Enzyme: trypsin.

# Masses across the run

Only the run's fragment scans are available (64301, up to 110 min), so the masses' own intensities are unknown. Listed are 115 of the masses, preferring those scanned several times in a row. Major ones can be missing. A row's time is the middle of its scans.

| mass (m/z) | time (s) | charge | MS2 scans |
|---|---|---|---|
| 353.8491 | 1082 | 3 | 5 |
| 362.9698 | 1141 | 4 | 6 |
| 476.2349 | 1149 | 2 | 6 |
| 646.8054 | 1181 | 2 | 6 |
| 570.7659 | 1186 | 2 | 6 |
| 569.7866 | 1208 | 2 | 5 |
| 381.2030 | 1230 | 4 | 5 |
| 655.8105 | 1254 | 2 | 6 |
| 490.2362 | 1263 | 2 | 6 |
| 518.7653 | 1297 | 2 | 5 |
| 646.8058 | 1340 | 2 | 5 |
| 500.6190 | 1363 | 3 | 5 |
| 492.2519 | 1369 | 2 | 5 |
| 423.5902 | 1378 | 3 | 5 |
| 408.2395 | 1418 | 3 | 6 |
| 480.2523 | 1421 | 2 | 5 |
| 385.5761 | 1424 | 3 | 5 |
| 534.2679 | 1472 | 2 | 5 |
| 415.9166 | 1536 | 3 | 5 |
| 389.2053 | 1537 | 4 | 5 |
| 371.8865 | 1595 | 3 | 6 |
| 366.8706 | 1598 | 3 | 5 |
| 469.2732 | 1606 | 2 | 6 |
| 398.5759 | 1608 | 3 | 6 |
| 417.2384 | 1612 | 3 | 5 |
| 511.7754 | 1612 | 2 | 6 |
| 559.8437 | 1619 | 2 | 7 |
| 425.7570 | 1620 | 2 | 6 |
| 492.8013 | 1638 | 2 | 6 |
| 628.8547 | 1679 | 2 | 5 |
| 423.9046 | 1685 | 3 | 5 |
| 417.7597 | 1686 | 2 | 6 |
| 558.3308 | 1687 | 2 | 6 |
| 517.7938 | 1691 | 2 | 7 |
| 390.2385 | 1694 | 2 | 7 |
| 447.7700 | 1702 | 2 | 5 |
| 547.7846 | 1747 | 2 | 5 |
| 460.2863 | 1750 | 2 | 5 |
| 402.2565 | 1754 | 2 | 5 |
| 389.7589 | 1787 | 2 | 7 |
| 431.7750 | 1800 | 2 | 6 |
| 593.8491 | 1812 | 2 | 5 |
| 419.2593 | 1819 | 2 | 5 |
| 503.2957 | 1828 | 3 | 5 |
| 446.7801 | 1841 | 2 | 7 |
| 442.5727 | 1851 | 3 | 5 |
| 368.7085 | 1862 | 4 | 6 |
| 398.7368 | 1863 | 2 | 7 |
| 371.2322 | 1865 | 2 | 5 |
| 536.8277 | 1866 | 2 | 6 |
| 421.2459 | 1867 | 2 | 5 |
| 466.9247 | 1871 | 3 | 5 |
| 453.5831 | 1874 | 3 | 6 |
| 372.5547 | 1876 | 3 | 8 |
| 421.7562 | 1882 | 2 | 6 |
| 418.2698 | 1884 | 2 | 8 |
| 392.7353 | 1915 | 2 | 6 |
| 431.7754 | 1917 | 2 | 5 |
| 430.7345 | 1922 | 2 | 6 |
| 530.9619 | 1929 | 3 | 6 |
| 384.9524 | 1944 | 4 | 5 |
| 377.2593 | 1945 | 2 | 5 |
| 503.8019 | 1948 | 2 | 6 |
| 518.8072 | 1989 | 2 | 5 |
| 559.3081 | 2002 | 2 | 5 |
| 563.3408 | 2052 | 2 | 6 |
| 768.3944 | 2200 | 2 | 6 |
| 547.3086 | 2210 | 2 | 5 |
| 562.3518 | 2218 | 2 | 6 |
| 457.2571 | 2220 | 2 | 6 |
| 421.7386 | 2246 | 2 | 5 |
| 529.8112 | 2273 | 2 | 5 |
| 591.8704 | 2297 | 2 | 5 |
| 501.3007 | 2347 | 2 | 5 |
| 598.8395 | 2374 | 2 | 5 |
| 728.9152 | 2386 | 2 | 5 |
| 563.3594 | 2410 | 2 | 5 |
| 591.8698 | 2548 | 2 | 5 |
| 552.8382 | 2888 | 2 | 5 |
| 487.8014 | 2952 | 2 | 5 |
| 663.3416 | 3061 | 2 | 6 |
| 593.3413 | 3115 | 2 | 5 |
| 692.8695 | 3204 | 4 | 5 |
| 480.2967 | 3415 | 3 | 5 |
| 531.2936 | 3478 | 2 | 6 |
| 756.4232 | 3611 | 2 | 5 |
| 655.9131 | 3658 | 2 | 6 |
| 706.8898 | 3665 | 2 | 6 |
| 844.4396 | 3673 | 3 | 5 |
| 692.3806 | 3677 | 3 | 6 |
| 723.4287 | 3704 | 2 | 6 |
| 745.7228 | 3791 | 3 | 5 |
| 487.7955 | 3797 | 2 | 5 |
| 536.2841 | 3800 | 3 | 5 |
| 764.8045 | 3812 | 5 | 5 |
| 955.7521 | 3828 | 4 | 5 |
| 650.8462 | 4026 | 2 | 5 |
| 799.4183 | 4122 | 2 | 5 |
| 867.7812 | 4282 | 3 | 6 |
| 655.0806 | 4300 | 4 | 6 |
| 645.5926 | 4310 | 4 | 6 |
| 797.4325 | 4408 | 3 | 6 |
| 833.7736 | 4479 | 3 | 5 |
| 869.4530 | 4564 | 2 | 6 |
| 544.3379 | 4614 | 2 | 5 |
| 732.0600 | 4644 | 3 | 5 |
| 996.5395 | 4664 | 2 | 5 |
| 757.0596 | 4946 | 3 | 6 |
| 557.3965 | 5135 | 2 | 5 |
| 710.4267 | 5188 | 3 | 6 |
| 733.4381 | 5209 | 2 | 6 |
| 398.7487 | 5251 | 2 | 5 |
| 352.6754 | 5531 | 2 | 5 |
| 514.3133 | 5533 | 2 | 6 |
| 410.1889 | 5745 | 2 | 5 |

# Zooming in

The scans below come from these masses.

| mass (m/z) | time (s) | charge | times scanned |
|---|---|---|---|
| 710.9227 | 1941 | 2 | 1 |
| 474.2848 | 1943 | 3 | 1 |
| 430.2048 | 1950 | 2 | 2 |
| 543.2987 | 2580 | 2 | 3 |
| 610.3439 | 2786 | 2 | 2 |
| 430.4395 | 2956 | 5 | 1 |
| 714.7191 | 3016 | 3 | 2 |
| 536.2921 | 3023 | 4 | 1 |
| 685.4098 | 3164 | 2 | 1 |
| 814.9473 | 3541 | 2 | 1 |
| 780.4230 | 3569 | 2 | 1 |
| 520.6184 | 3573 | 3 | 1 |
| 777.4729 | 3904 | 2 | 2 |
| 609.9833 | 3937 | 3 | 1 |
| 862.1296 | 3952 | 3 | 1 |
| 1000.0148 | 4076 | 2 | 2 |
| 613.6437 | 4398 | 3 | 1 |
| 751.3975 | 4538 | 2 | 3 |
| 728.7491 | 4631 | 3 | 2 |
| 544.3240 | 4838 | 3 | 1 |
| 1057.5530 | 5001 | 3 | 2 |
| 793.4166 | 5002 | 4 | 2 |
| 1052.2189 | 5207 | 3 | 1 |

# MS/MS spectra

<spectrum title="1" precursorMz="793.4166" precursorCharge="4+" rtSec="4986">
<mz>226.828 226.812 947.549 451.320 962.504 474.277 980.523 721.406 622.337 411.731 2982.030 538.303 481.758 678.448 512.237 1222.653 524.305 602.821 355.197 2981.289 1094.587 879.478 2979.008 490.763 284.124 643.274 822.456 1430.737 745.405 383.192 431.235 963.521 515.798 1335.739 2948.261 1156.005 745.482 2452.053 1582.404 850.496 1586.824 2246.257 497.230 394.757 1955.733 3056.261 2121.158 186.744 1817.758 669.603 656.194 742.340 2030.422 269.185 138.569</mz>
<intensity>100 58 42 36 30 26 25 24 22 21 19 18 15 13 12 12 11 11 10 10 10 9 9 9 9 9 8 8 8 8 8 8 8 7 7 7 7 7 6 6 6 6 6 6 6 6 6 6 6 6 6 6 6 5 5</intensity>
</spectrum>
Assignments: y1 = 451.320; y3 = 678.448; y5 = 850.496; y6 = 947.549; y6++ = 474.277; y7 = 1094.587; b3 = 622.337; b4 = 721.406; b5 = 822.456; b6 = 879.478; b7 = 980.523; b9 = 1222.653; b10 = 1335.739; b7-H2O = 962.504; PEG internal = 284.124; PEGV internal = 383.192; PEGVE internal = 512.237; PEGVEM internal = 643.274
Interpretation: [TMTpro]-TTDVTGTIELPEGVEMVM[Oxidation]PGDNIK[TMTpro] (0.90); alternatively [TMTpro]-TTDVTGTIELPEGVEM[Oxidation]VMPGDNIK[TMTpro] (0.05)
The fragments leave the site open.

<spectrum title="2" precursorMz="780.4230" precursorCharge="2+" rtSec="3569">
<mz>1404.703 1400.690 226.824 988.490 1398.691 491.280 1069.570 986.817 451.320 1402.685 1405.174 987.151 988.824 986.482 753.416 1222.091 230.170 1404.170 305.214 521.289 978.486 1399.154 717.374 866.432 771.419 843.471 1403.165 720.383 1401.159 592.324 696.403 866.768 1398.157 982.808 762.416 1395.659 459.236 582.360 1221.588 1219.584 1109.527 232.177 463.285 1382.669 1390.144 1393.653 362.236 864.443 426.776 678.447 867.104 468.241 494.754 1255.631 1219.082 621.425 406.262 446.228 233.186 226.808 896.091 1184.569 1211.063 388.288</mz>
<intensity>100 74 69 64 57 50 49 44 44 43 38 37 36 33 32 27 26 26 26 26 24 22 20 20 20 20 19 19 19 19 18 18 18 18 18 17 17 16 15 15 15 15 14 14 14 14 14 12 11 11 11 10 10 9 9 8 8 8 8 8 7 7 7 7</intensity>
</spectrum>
Assignments: y1 = 451.320; y2 = 582.360; y3 = 696.403; y4 = 843.471; y6 = 1069.570; b1 = 362.236; b2 = 491.280; b4 = 717.374; b5 = 864.443; b6 = 978.486; b7 = 1109.527; a2 = 463.285; precursor-H2O++ = 771.419; whole tag = 305.214
Interpretation: [TMTpro]-GEPEFNMK[TMTpro] (0.99)

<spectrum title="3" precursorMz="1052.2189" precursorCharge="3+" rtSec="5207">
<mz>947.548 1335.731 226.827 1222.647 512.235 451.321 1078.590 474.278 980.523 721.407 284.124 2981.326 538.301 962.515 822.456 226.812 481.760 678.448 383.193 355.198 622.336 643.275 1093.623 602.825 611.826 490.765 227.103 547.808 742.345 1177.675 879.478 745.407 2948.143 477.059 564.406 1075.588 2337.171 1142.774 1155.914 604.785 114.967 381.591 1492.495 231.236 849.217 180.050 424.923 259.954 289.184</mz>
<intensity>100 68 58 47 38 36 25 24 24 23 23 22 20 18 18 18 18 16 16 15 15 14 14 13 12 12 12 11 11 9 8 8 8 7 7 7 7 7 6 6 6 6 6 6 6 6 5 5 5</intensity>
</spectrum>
Compared with scan 1, the neutral mass is about 16.00 Da lighter. The peaks in common include scan 1's b6, b7, b9, b10, y1, y3, y6 and y6++. Shifted by that mass: scan 1's y7 to 1078.590.
Assignments: y1 = 451.321; y2 = 564.406; y3 = 678.448; y6 = 947.548; y6++ = 474.278; y7 = 1078.590; y8 = 1177.675; b3 = 622.336; b4 = 721.407; b5 = 822.456; b6 = 879.478; b7 = 980.523; b8 = 1093.623; b9 = 1222.647; b10 = 1335.731; b7-H2O = 962.515; b8-H2O = 1075.588; PE internal = 227.103; PEG internal = 284.124; PEGV internal = 383.193; PEGVE internal = 512.235; PEGVEM internal = 643.275
Interpretation: [TMTpro]-TTDVTGTIELPEGVEMVMPGDNIK[TMTpro] (0.99)

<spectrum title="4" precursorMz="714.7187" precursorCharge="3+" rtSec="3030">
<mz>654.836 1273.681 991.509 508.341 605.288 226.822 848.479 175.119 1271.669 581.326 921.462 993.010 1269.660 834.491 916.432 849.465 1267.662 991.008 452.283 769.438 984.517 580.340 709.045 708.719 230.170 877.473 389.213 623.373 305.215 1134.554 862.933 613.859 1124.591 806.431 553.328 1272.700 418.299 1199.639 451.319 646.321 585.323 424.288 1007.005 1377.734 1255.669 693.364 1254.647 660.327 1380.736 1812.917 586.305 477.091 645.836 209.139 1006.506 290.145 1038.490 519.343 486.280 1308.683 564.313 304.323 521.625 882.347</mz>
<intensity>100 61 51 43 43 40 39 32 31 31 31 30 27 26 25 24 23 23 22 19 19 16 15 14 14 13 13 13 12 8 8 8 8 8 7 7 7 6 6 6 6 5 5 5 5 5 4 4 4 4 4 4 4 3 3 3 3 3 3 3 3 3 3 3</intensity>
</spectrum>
Assignments: y1 = 175.119; y2 = 290.145; y3 = 389.213; y5 = 605.288; y8 = 916.432; y10++ = 586.305; y11 = 1308.683; y11++ = 654.836; y15++ = 862.933; b1 = 418.299; b2 = 519.343; b5 = 834.491; b6++ = 486.280; b8++ = 613.859; b11++ = 769.438; b13++ = 877.473; b15++ = 984.517; y11-H2O++ = 645.836; y11-NH3++ = 646.321; precursor-H2O+++ = 708.719; precursor-NH3+++ = 709.045; whole tag = 305.215
Interpretation: [TMTpro]-LTVTDHVRPVDSEVDR (0.99)

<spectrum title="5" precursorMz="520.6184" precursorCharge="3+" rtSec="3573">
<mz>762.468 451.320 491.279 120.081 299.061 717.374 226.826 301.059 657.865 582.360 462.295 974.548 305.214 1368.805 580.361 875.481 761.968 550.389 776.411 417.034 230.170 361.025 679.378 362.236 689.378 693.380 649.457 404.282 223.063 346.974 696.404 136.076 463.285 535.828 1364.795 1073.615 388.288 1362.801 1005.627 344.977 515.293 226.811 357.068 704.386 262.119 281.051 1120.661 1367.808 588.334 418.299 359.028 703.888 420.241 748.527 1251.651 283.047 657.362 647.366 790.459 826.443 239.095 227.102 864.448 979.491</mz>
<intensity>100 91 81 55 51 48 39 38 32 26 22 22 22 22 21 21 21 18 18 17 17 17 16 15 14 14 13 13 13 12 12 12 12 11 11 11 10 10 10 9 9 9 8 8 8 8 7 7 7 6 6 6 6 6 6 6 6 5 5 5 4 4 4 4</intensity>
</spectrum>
The same neutral mass as scan 2, at another charge and at about the same time. The peaks in common include that scan's b1, b2, b4, b5, y1, y2 and y3.
Assignments: y1 = 451.320; y2 = 582.360; y3 = 696.404; b1 = 362.236; b2 = 491.279; b3 = 588.334; b4 = 717.374; b5 = 864.448; y3-NH3 = 679.378; y4-NH3 = 826.443; a2 = 463.285; a4 = 689.378; imm. F = 120.081; whole tag = 305.214
Interpretation: [TMTpro]-GEPEFNMK[TMTpro] (0.99)

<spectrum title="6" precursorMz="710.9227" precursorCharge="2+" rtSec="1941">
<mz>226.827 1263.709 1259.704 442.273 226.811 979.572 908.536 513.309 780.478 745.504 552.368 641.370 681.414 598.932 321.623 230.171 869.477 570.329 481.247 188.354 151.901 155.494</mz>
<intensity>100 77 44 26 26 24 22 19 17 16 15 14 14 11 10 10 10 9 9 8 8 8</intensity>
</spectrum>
Assignments: y2 = 552.368; y3 = 681.414; y4 = 780.478; y6 = 908.536; y7 = 979.572; b1 = 442.273; b2 = 513.309; b3 = 570.329; b4 = 641.370; b6 = 869.477
Interpretation: [TMTpro]-HAGAVETK[TMTpro] (0.99)

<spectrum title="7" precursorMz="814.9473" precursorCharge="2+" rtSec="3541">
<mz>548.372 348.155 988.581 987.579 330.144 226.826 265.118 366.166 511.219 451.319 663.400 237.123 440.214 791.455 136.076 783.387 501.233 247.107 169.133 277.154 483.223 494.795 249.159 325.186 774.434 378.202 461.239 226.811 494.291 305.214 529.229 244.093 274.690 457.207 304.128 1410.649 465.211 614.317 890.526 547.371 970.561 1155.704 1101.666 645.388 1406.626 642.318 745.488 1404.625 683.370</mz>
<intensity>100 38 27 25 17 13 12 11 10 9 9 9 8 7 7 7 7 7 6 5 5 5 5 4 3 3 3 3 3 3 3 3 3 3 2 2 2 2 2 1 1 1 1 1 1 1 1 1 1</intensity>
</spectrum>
Assignments: y1 = 451.319; y2 = 548.372; y3 = 663.400; y4 = 791.455; y5 = 890.526; y6 = 987.579; y6++ = 494.291; b2 = 265.118; b3 = 366.166; b4 = 529.229; b5 = 642.318; y3-H2O = 645.388; y4-NH3 = 774.434; y6-NH3 = 970.561; b2-H2O = 247.107; b3-H2O = 348.155; b4-H2O = 511.219; a2 = 237.123; a4 = 501.233; a5 = 614.317; QD internal = 244.093; YI-CO internal = 249.159; YI internal = 277.154; PVQ internal = 325.186; TYI internal = 378.202; PVQD internal = 440.214; imm. Y = 136.076; whole tag = 305.214; y6 M+1 = 988.581
Interpretation: YTTYIPVQDPK[TMTpro] (0.99)

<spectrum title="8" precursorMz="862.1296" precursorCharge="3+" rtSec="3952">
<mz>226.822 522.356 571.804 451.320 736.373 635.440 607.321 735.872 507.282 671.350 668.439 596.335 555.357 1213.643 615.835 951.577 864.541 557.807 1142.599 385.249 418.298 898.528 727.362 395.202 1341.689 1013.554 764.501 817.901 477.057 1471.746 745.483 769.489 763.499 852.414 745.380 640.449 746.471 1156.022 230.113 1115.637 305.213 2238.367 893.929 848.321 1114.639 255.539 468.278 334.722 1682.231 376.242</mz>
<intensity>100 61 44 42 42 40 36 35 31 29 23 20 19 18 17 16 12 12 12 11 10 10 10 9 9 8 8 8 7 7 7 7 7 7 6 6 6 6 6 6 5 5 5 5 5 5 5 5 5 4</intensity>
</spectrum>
Assignments: y1 = 451.320; y2 = 522.356; y3 = 635.440; y4 = 763.499; y5 = 864.541; y6 = 951.577; y7 = 1114.639; b1 = 418.298; b2 = 555.357; b3 = 668.439; b3++ = 334.722; b4 = 769.489; b4++ = 385.249; b5 = 898.528; b6 = 1013.554; b6++ = 507.282; b7 = 1142.599; b7++ = 571.804; b8 = 1213.643; b8++ = 607.321; b9 = 1341.689; b9++ = 671.350; b10++ = 735.872; y4-H2O = 745.483; y4-NH3 = 746.471; b4-H2O++ = 376.242; b10-NH3++ = 727.362; b12-NH3++ = 852.414; a3 = 640.449; TQ internal = 230.113; whole tag = 305.213; b10++ M+1 = 736.373; y7 M+1 = 1115.637
Interpretation: [TMTpro]-LHITEDEAQEYSTQLAK[TMTpro] (0.99)

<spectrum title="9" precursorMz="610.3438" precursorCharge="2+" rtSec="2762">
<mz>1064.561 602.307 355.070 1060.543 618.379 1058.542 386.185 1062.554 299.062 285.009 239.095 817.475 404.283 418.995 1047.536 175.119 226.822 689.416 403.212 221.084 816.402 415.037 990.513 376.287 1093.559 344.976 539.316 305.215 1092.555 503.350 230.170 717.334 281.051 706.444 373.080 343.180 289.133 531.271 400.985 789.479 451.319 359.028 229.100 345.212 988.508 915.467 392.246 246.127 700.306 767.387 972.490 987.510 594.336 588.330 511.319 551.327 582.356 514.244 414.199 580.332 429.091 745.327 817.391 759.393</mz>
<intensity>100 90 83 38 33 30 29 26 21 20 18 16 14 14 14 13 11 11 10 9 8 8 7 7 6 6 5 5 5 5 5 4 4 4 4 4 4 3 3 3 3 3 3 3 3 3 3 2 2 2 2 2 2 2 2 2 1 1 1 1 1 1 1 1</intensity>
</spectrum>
Assignments: y1 = 175.119; y3 = 403.212; y4 = 531.271; y5 = 602.307; y6 = 717.334; y7 = 816.402; b1 = 404.283; b2 = 503.350; b3 = 618.379; b4 = 689.416; b5 = 817.475; y2-NH3 = 289.133; y3-NH3 = 386.185; y4-NH3 = 514.244; y6-NH3 = 700.306; a1 = 376.287; a5 = 789.479; VDAQ internal = 414.199; whole tag = 305.215
Interpretation: [TMTpro]-VVDAQPMR (0.99)

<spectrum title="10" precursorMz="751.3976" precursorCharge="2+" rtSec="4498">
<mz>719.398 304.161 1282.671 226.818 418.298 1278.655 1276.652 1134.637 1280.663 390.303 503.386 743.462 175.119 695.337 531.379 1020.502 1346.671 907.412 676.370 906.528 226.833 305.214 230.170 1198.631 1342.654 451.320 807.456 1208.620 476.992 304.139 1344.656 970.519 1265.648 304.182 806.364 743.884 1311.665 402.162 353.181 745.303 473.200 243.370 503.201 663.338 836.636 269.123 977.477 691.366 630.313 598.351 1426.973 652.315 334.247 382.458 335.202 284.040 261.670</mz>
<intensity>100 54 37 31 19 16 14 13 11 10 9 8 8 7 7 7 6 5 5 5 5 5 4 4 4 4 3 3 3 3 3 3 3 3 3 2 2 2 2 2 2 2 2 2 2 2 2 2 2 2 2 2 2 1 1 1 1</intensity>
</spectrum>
Assignments: y1 = 175.119; y2 = 304.161; y5 = 695.337; b1 = 418.298; b2 = 531.379; b4 = 807.456; b5 = 970.519; b7 = 1198.631; y3-NH3 = 402.162; y6-H2O = 806.364; y7-CH4SO = 907.412; y8-CH4SO = 1020.502; b4-CH4SO = 743.462; b5-CH4SO = 906.528; b7-CH4SO = 1134.637; a1 = 390.303; a2 = 503.386; precursor-CH4SO++ = 719.398; whole tag = 305.214
Interpretation: [TMTpro]-IIM[Oxidation]EYLDER (0.99)

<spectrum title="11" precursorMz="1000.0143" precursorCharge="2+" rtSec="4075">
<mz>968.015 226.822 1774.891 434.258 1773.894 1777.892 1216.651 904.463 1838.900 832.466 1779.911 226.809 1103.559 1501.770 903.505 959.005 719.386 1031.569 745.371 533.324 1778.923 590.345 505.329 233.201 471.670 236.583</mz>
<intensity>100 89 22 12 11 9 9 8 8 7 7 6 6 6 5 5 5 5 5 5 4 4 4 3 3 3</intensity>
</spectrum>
Assignments: b1 = 434.258; b2 = 533.324; b3 = 590.345; b4 = 719.386; b5 = 832.466; b6 = 903.505; b7 = 1031.569; b10 = 1216.651; y10-CH4SO = 904.463; y12-CH4SO = 1103.559; y16-CH4SO = 1501.770; a2 = 505.329; precursor-CH4SO++ = 968.015
Interpretation: [TMTpro]-EVGELAQGGAFGSIM[Oxidation]GR (0.99)

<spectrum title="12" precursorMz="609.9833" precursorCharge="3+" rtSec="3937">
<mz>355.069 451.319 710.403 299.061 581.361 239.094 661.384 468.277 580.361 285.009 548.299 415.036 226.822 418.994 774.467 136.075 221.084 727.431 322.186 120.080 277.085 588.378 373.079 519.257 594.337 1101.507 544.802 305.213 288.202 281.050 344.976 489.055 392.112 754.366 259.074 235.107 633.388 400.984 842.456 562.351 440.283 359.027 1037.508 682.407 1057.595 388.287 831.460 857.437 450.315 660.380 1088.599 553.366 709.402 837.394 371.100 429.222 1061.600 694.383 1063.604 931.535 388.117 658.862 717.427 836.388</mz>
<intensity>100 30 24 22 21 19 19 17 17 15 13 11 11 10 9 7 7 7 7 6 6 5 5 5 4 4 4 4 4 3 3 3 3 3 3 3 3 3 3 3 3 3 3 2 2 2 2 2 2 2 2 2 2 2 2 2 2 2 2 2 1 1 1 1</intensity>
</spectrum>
Assignments: y1 = 451.319; y2 = 580.361; y3 = 727.431; y4 = 842.456; b1 = 468.277; b2 = 581.361; b3 = 710.403; b4 = 857.437; b6 = 1101.507; y2-H2O = 562.351; b6-CH4SO = 1037.508; a1 = 440.283; a2 = 553.366; a3 = 682.407; M[Oxidation]ED internal = 392.112; imm. F = 120.080; imm. Y = 136.075; whole tag = 305.213
Interpretation: [TMTpro]-YLEM[Oxidation]EDFEK[TMTpro] (0.99)
Likely interfering peptide: [TMTpro]-GGEIIYNAEVSGLNEHK[TMTpro] (4+, m/z 610.33): b3 = 548.299; y2 = 588.378; b4 = 661.384; b5 = 774.467; y4 = 831.460; y7 = 1088.599

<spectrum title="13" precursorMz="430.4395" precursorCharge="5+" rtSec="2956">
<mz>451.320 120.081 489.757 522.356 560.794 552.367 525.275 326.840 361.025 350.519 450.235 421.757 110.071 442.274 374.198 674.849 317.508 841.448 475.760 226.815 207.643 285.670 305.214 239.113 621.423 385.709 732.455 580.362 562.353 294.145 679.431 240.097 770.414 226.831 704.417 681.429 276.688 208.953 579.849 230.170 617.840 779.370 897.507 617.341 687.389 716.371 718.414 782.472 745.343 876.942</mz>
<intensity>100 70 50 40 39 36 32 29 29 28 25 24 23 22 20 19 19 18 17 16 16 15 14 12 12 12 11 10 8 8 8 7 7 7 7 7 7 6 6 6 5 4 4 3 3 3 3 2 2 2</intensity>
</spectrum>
Assignments: y1 = 451.320; y2 = 552.367; y2++ = 276.688; b1 = 442.274; b2++ = 285.670; b4 = 770.414; b4++ = 385.709; b5 = 841.448; b6++ = 489.757; b6+++ = 326.840; b7++ = 525.275; b7+++ = 350.519; b8++ = 560.794; b8+++ = 374.198; b9++ = 617.341; b10++ = 674.849; b10+++ = 450.235; y3-H2O = 681.429; y4-H2O = 782.472; y5-H2O = 897.507; b11-H2O++ = 716.371; imm. H = 110.071; imm. F = 120.081; whole tag = 305.214; b9++ M+1 = 617.840
Interpretation: [TMTpro]-HQAEAHAAIDTFTK[TMTpro] (0.99)

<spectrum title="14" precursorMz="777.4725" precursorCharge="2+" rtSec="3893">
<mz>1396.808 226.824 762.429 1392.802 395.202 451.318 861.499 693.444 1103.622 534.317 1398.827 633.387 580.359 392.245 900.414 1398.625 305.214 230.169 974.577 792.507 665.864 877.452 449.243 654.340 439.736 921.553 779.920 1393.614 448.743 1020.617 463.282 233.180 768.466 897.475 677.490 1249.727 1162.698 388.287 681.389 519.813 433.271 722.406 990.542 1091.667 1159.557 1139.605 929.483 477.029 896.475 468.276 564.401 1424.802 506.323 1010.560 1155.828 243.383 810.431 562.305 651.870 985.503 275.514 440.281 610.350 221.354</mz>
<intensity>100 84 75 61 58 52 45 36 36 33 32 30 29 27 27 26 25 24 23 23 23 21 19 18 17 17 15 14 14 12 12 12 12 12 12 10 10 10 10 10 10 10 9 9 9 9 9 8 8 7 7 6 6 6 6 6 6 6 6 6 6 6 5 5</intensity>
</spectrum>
Assignments: y1 = 451.318; y2 = 580.359; y3 = 693.444; y4 = 792.507; y5 = 921.553; y6 = 1020.617; y7 = 1091.667; y8 = 1162.698; b1 = 392.245; b2 = 463.282; b3 = 534.317; b4 = 633.387; b5 = 762.429; b6 = 861.499; b7 = 974.577; b8 = 1103.622; a3 = 506.323; precursor-H2O++ = 768.466; whole tag = 305.214
Interpretation: [TMTpro]-SAAVEVLEK[TMTpro] (0.99)

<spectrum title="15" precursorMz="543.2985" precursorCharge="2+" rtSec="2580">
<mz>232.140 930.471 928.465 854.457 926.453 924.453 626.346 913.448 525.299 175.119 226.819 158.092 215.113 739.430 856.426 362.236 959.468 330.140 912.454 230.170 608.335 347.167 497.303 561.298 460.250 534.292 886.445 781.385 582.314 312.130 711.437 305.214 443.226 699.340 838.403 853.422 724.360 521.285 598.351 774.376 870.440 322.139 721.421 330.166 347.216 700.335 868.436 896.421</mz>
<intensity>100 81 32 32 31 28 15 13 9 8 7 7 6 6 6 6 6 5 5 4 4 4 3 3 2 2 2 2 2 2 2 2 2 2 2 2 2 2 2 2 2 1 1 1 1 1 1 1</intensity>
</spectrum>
Assignments: y1 = 175.119; y2 = 232.140; y3 = 347.167; y4 = 460.250; y5 = 561.298; y6 = 724.360; b1 = 362.236; b2 = 525.299; b3 = 626.346; b4 = 739.430; b5 = 854.457; y1-NH3 = 158.092; y2-NH3 = 215.113; y3-NH3 = 330.140; y4-NH3 = 443.226; b3-H2O = 608.335; b4-H2O = 721.421; a2 = 497.303; a3 = 598.351; a4 = 711.437; precursor-H2O++ = 534.292; TLN[Deamidated] internal = 330.166; whole tag = 305.214
Interpretation: [TMTpro]-GYTLN[Deamidated]GR (0.99)

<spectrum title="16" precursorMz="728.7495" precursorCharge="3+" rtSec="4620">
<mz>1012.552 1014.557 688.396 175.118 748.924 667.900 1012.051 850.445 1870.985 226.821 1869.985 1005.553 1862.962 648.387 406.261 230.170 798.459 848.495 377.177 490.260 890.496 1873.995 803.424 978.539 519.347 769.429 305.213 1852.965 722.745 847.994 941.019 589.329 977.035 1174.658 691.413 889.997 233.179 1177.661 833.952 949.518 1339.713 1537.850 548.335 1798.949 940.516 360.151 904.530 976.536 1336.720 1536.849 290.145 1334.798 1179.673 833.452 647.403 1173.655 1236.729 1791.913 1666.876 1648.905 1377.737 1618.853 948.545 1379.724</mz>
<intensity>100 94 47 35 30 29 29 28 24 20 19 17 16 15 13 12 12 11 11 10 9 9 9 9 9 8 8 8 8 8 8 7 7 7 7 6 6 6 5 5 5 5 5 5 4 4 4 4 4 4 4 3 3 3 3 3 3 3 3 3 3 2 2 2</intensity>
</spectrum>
Assignments: y1 = 175.118; y2 = 290.145; y3 = 377.177; y4 = 490.260; y5 = 589.329; y6 = 688.396; y7 = 803.424; y9 = 1334.798; y9++ = 667.900; y11 = 1536.849; y12++ = 833.452; y13++ = 889.997; b1 = 406.261; b2 = 519.347; b3 = 648.387; b5 = 850.445; b6 = 949.518; b7++ = 691.413; b8++ = 748.924; b9++ = 798.459; b10++ = 847.994; b11++ = 904.530; y3-NH3 = 360.151; precursor-H2O+++ = 722.745; K[TMTpro]D internal = 548.335; DVK[TMTpro] internal = 647.403; whole tag = 305.213; y12++ M+1 = 833.952; b10++ M+1 = 848.495; y13++ M+1 = 890.496; y11 M+1 = 1537.850
Interpretation: [TMTpro]-TLESDVK[TMTpro]DVVLSDR (0.99)

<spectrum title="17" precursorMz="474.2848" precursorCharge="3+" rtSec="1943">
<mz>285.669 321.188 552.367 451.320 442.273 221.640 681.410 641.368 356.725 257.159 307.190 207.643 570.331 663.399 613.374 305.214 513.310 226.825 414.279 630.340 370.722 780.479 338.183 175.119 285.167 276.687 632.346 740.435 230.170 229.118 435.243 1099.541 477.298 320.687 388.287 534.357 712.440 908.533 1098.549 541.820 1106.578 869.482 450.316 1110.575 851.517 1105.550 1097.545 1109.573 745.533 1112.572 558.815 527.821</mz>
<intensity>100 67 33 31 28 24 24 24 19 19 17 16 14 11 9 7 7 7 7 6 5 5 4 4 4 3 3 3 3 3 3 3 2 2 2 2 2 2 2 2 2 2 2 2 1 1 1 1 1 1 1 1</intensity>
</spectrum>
Same neutral mass as scan 6, in a different charge state and at about the same time. Shared peaks include that scan's b2, b3, b4, b6, y2, y3, y4 and y6.
Assignments: y1 = 451.320; y2 = 552.367; y2++ = 276.687; y3 = 681.410; y4 = 780.479; y5 = 851.517; y6 = 908.533; b1 = 442.273; b1++ = 221.640; b2 = 513.310; b2++ = 257.159; b3 = 570.331; b3++ = 285.669; b4 = 641.368; b4++ = 321.188; b5 = 740.435; b5++ = 370.722; b6 = 869.482; b6++ = 435.243; y2-H2O = 534.357; y3-H2O = 663.399; a1 = 414.279; a4 = 613.374; a5 = 712.440; VE internal = 229.118; whole tag = 305.214
Interpretation: [TMTpro]-HAGAVETK[TMTpro] (0.99)

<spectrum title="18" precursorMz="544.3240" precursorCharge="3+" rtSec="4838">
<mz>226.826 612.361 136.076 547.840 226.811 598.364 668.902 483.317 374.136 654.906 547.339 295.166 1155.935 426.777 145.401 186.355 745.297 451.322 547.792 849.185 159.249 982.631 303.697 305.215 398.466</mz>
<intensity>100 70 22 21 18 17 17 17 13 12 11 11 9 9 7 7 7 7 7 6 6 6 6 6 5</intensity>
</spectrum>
Assignments: y2 = 295.166; b2++ = 426.777; b3++ = 483.317; b4++ = 547.840; b5++ = 612.361; b6++ = 668.902; imm. Y = 136.076; whole tag = 305.215
Interpretation: [TMTpro]-DK[TMTpro]IEELYL (0.95)

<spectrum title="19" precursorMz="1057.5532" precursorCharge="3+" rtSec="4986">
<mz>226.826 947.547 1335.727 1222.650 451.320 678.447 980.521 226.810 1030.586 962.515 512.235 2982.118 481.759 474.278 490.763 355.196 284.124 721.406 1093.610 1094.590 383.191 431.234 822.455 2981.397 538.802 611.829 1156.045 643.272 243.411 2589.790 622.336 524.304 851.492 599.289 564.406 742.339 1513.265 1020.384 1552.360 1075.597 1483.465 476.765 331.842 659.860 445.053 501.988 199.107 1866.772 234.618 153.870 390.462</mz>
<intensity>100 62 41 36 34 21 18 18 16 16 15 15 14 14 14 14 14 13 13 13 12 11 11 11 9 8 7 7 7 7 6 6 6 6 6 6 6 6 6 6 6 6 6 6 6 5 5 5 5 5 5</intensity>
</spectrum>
The same neutral mass as scan 1, in a different charge state and at about the same time. The peaks in common include scan 1's b7, b9, b10, y1, y3, y6, y6++ and y7.
Assignments: y1 = 451.320; y2 = 564.406; y3 = 678.447; y6 = 947.547; y6++ = 474.278; y7 = 1094.590; b3 = 622.336; b4 = 721.406; b5 = 822.455; b7 = 980.521; b8 = 1093.610; b9 = 1222.650; b10 = 1335.727; y7-CH4SO = 1030.586; b7-H2O = 962.515; b8-H2O = 1075.597; PEG internal = 284.124; PEGV internal = 383.191; PEGVE internal = 512.235; PEGVEM internal = 643.272
Interpretation: [TMTpro]-TTDVTGTIELPEGVEMVM[Oxidation]PGDNIK[TMTpro] (0.95)

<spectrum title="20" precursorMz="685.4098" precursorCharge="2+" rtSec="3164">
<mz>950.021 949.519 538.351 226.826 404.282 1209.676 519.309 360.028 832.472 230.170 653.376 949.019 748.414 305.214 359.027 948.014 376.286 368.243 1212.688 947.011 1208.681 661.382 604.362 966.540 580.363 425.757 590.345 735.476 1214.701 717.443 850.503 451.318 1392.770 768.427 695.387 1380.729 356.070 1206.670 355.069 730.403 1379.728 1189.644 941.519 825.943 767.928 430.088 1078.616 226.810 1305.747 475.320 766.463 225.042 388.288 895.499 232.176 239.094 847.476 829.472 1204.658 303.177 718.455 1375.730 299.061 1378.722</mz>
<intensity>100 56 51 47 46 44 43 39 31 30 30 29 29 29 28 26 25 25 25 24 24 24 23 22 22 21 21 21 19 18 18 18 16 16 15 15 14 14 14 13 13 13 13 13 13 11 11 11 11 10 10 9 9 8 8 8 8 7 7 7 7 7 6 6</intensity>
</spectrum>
Assignments: y1 = 451.318; y2 = 538.351; y3 = 653.376; y4 = 766.463; y5 = 895.499; y6 = 966.540; b1 = 404.282; b2 = 475.320; b3 = 604.362; b4 = 717.443; b5 = 832.472; y6-NH3 = 949.519; a1 = 376.286; whole tag = 305.214
Interpretation: [TMTpro]-VAELN[Deamidated]SK[TMTpro] (0.99)

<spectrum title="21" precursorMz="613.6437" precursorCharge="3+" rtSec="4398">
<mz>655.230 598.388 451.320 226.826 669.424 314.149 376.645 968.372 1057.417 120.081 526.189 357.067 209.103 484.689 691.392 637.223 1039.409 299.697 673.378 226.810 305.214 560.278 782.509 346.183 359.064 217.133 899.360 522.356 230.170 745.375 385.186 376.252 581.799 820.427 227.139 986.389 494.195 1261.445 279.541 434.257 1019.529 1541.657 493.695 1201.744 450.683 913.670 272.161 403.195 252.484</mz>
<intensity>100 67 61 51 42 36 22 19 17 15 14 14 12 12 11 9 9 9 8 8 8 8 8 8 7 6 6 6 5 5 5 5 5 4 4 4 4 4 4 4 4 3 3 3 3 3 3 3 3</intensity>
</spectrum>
Assignments: y1 = 451.320; y2 = 598.388; y2++ = 299.697; y3 = 669.424; y4 = 782.509; b2 = 209.103; b5 = 526.189; b6 = 655.230; b7++ = 376.645; b8 = 899.360; b9 = 986.389; b9++ = 493.695; b10 = 1057.417; b6-H2O = 637.223; b9-H2O = 968.372; b9-H2O++ = 484.689; b10-H2O = 1039.409; SAL internal = 272.161; PFSA internal = 403.195; imm. F = 120.081; whole tag = 305.214; b9++ M+1 = 494.195
Interpretation: HASDDEPFSALAFK[TMTpro] (0.99)

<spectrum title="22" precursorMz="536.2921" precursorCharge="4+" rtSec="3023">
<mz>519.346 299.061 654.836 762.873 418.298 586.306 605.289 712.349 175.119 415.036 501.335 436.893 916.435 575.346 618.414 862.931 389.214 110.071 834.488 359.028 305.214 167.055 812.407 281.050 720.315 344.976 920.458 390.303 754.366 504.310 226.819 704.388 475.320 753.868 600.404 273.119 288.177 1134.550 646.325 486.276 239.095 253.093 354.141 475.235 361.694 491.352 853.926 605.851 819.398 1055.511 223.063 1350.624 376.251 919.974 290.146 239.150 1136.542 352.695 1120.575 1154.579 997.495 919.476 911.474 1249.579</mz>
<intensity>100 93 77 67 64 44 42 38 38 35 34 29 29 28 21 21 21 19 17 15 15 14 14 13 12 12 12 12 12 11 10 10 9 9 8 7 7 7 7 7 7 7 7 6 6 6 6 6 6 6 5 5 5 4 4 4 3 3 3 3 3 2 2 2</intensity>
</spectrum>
The same neutral mass as scan 4, in a different charge state and at about the same time. Recurring here: that scan's y1, y2, y3, y5, y8, y10++, y11++ and y15++.
Assignments: y1 = 175.119; y2 = 290.146; y3 = 389.214; y5 = 605.289; y6 = 720.315; y8 = 916.435; y10++ = 586.306; y11++ = 654.836; y11+++ = 436.893; y12++ = 712.349; y12+++ = 475.235; y13++ = 762.873; y14++ = 812.407; y15++ = 862.931; b1 = 418.298; b2 = 519.346; b3 = 618.414; b5 = 834.488; b6++ = 486.276; y2-NH3 = 273.119; y9-NH3 = 1055.511; y10-NH3 = 1154.579; y11-NH3++ = 646.325; y13-H2O++ = 753.868; y13-NH3++ = 754.366; y15-H2O++ = 853.926; b2-H2O = 501.335; b3-H2O = 600.404; a1 = 390.303; a2 = 491.352; DH internal = 253.093; TDH internal = 354.141; imm. H = 110.071; whole tag = 305.214
Interpretation: [TMTpro]-LTVTDHVRPVDSEVDR (0.99)

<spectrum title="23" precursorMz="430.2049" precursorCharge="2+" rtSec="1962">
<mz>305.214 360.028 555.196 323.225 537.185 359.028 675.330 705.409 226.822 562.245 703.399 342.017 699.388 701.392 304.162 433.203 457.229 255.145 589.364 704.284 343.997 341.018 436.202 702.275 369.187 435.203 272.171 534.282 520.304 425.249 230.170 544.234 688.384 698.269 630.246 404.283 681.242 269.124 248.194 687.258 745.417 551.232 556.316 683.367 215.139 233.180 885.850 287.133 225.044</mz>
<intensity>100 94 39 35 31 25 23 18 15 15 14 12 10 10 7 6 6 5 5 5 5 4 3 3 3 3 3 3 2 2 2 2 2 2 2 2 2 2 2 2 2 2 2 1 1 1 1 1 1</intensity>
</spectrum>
Assignments: nothing assigned
Interpretation: no confident match

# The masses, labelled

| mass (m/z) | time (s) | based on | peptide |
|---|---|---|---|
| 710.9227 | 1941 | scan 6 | [TMTpro]-HAGAVETK[TMTpro] |
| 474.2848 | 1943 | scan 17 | [TMTpro]-HAGAVETK[TMTpro] |
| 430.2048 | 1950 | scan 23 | unknown |
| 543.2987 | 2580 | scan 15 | [TMTpro]-GYTLN[Deamidated]GR |
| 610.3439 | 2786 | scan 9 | [TMTpro]-VVDAQPMR |
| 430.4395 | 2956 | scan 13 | [TMTpro]-HQAEAHAAIDTFTK[TMTpro] |
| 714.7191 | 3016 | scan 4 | [TMTpro]-LTVTDHVRPVDSEVDR |
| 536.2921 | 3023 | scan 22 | [TMTpro]-LTVTDHVRPVDSEVDR |
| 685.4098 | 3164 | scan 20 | [TMTpro]-VAELN[Deamidated]SK[TMTpro] |
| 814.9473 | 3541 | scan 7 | YTTYIPVQDPK[TMTpro] |
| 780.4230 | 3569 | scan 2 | [TMTpro]-GEPEFNMK[TMTpro] |
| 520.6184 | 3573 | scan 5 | [TMTpro]-GEPEFNMK[TMTpro] |
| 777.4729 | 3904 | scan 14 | [TMTpro]-SAAVEVLEK[TMTpro] |
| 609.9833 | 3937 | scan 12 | [TMTpro]-YLEM[Oxidation]EDFEK[TMTpro] |
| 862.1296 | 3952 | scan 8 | [TMTpro]-LHITEDEAQEYSTQLAK[TMTpro] |
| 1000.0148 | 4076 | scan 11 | [TMTpro]-EVGELAQGGAFGSIM[Oxidation]GR |
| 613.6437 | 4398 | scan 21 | HASDDEPFSALAFK[TMTpro] |
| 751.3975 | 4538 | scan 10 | [TMTpro]-IIM[Oxidation]EYLDER |
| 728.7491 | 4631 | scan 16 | [TMTpro]-TLESDVK[TMTpro]DVVLSDR |
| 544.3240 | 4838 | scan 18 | [TMTpro]-DK[TMTpro]IEELYL |
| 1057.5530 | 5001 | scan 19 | [TMTpro]-TTDVTGTIELPEGVEMVM[Oxidation]PGDNIK[TMTpro] |
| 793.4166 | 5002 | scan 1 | [TMTpro]-TTDVTGTIELPEGVEMVM[Oxidation]PGDNIK[TMTpro] (site uncertain) |
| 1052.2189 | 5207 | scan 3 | [TMTpro]-TTDVTGTIELPEGVEMVMPGDNIK[TMTpro] |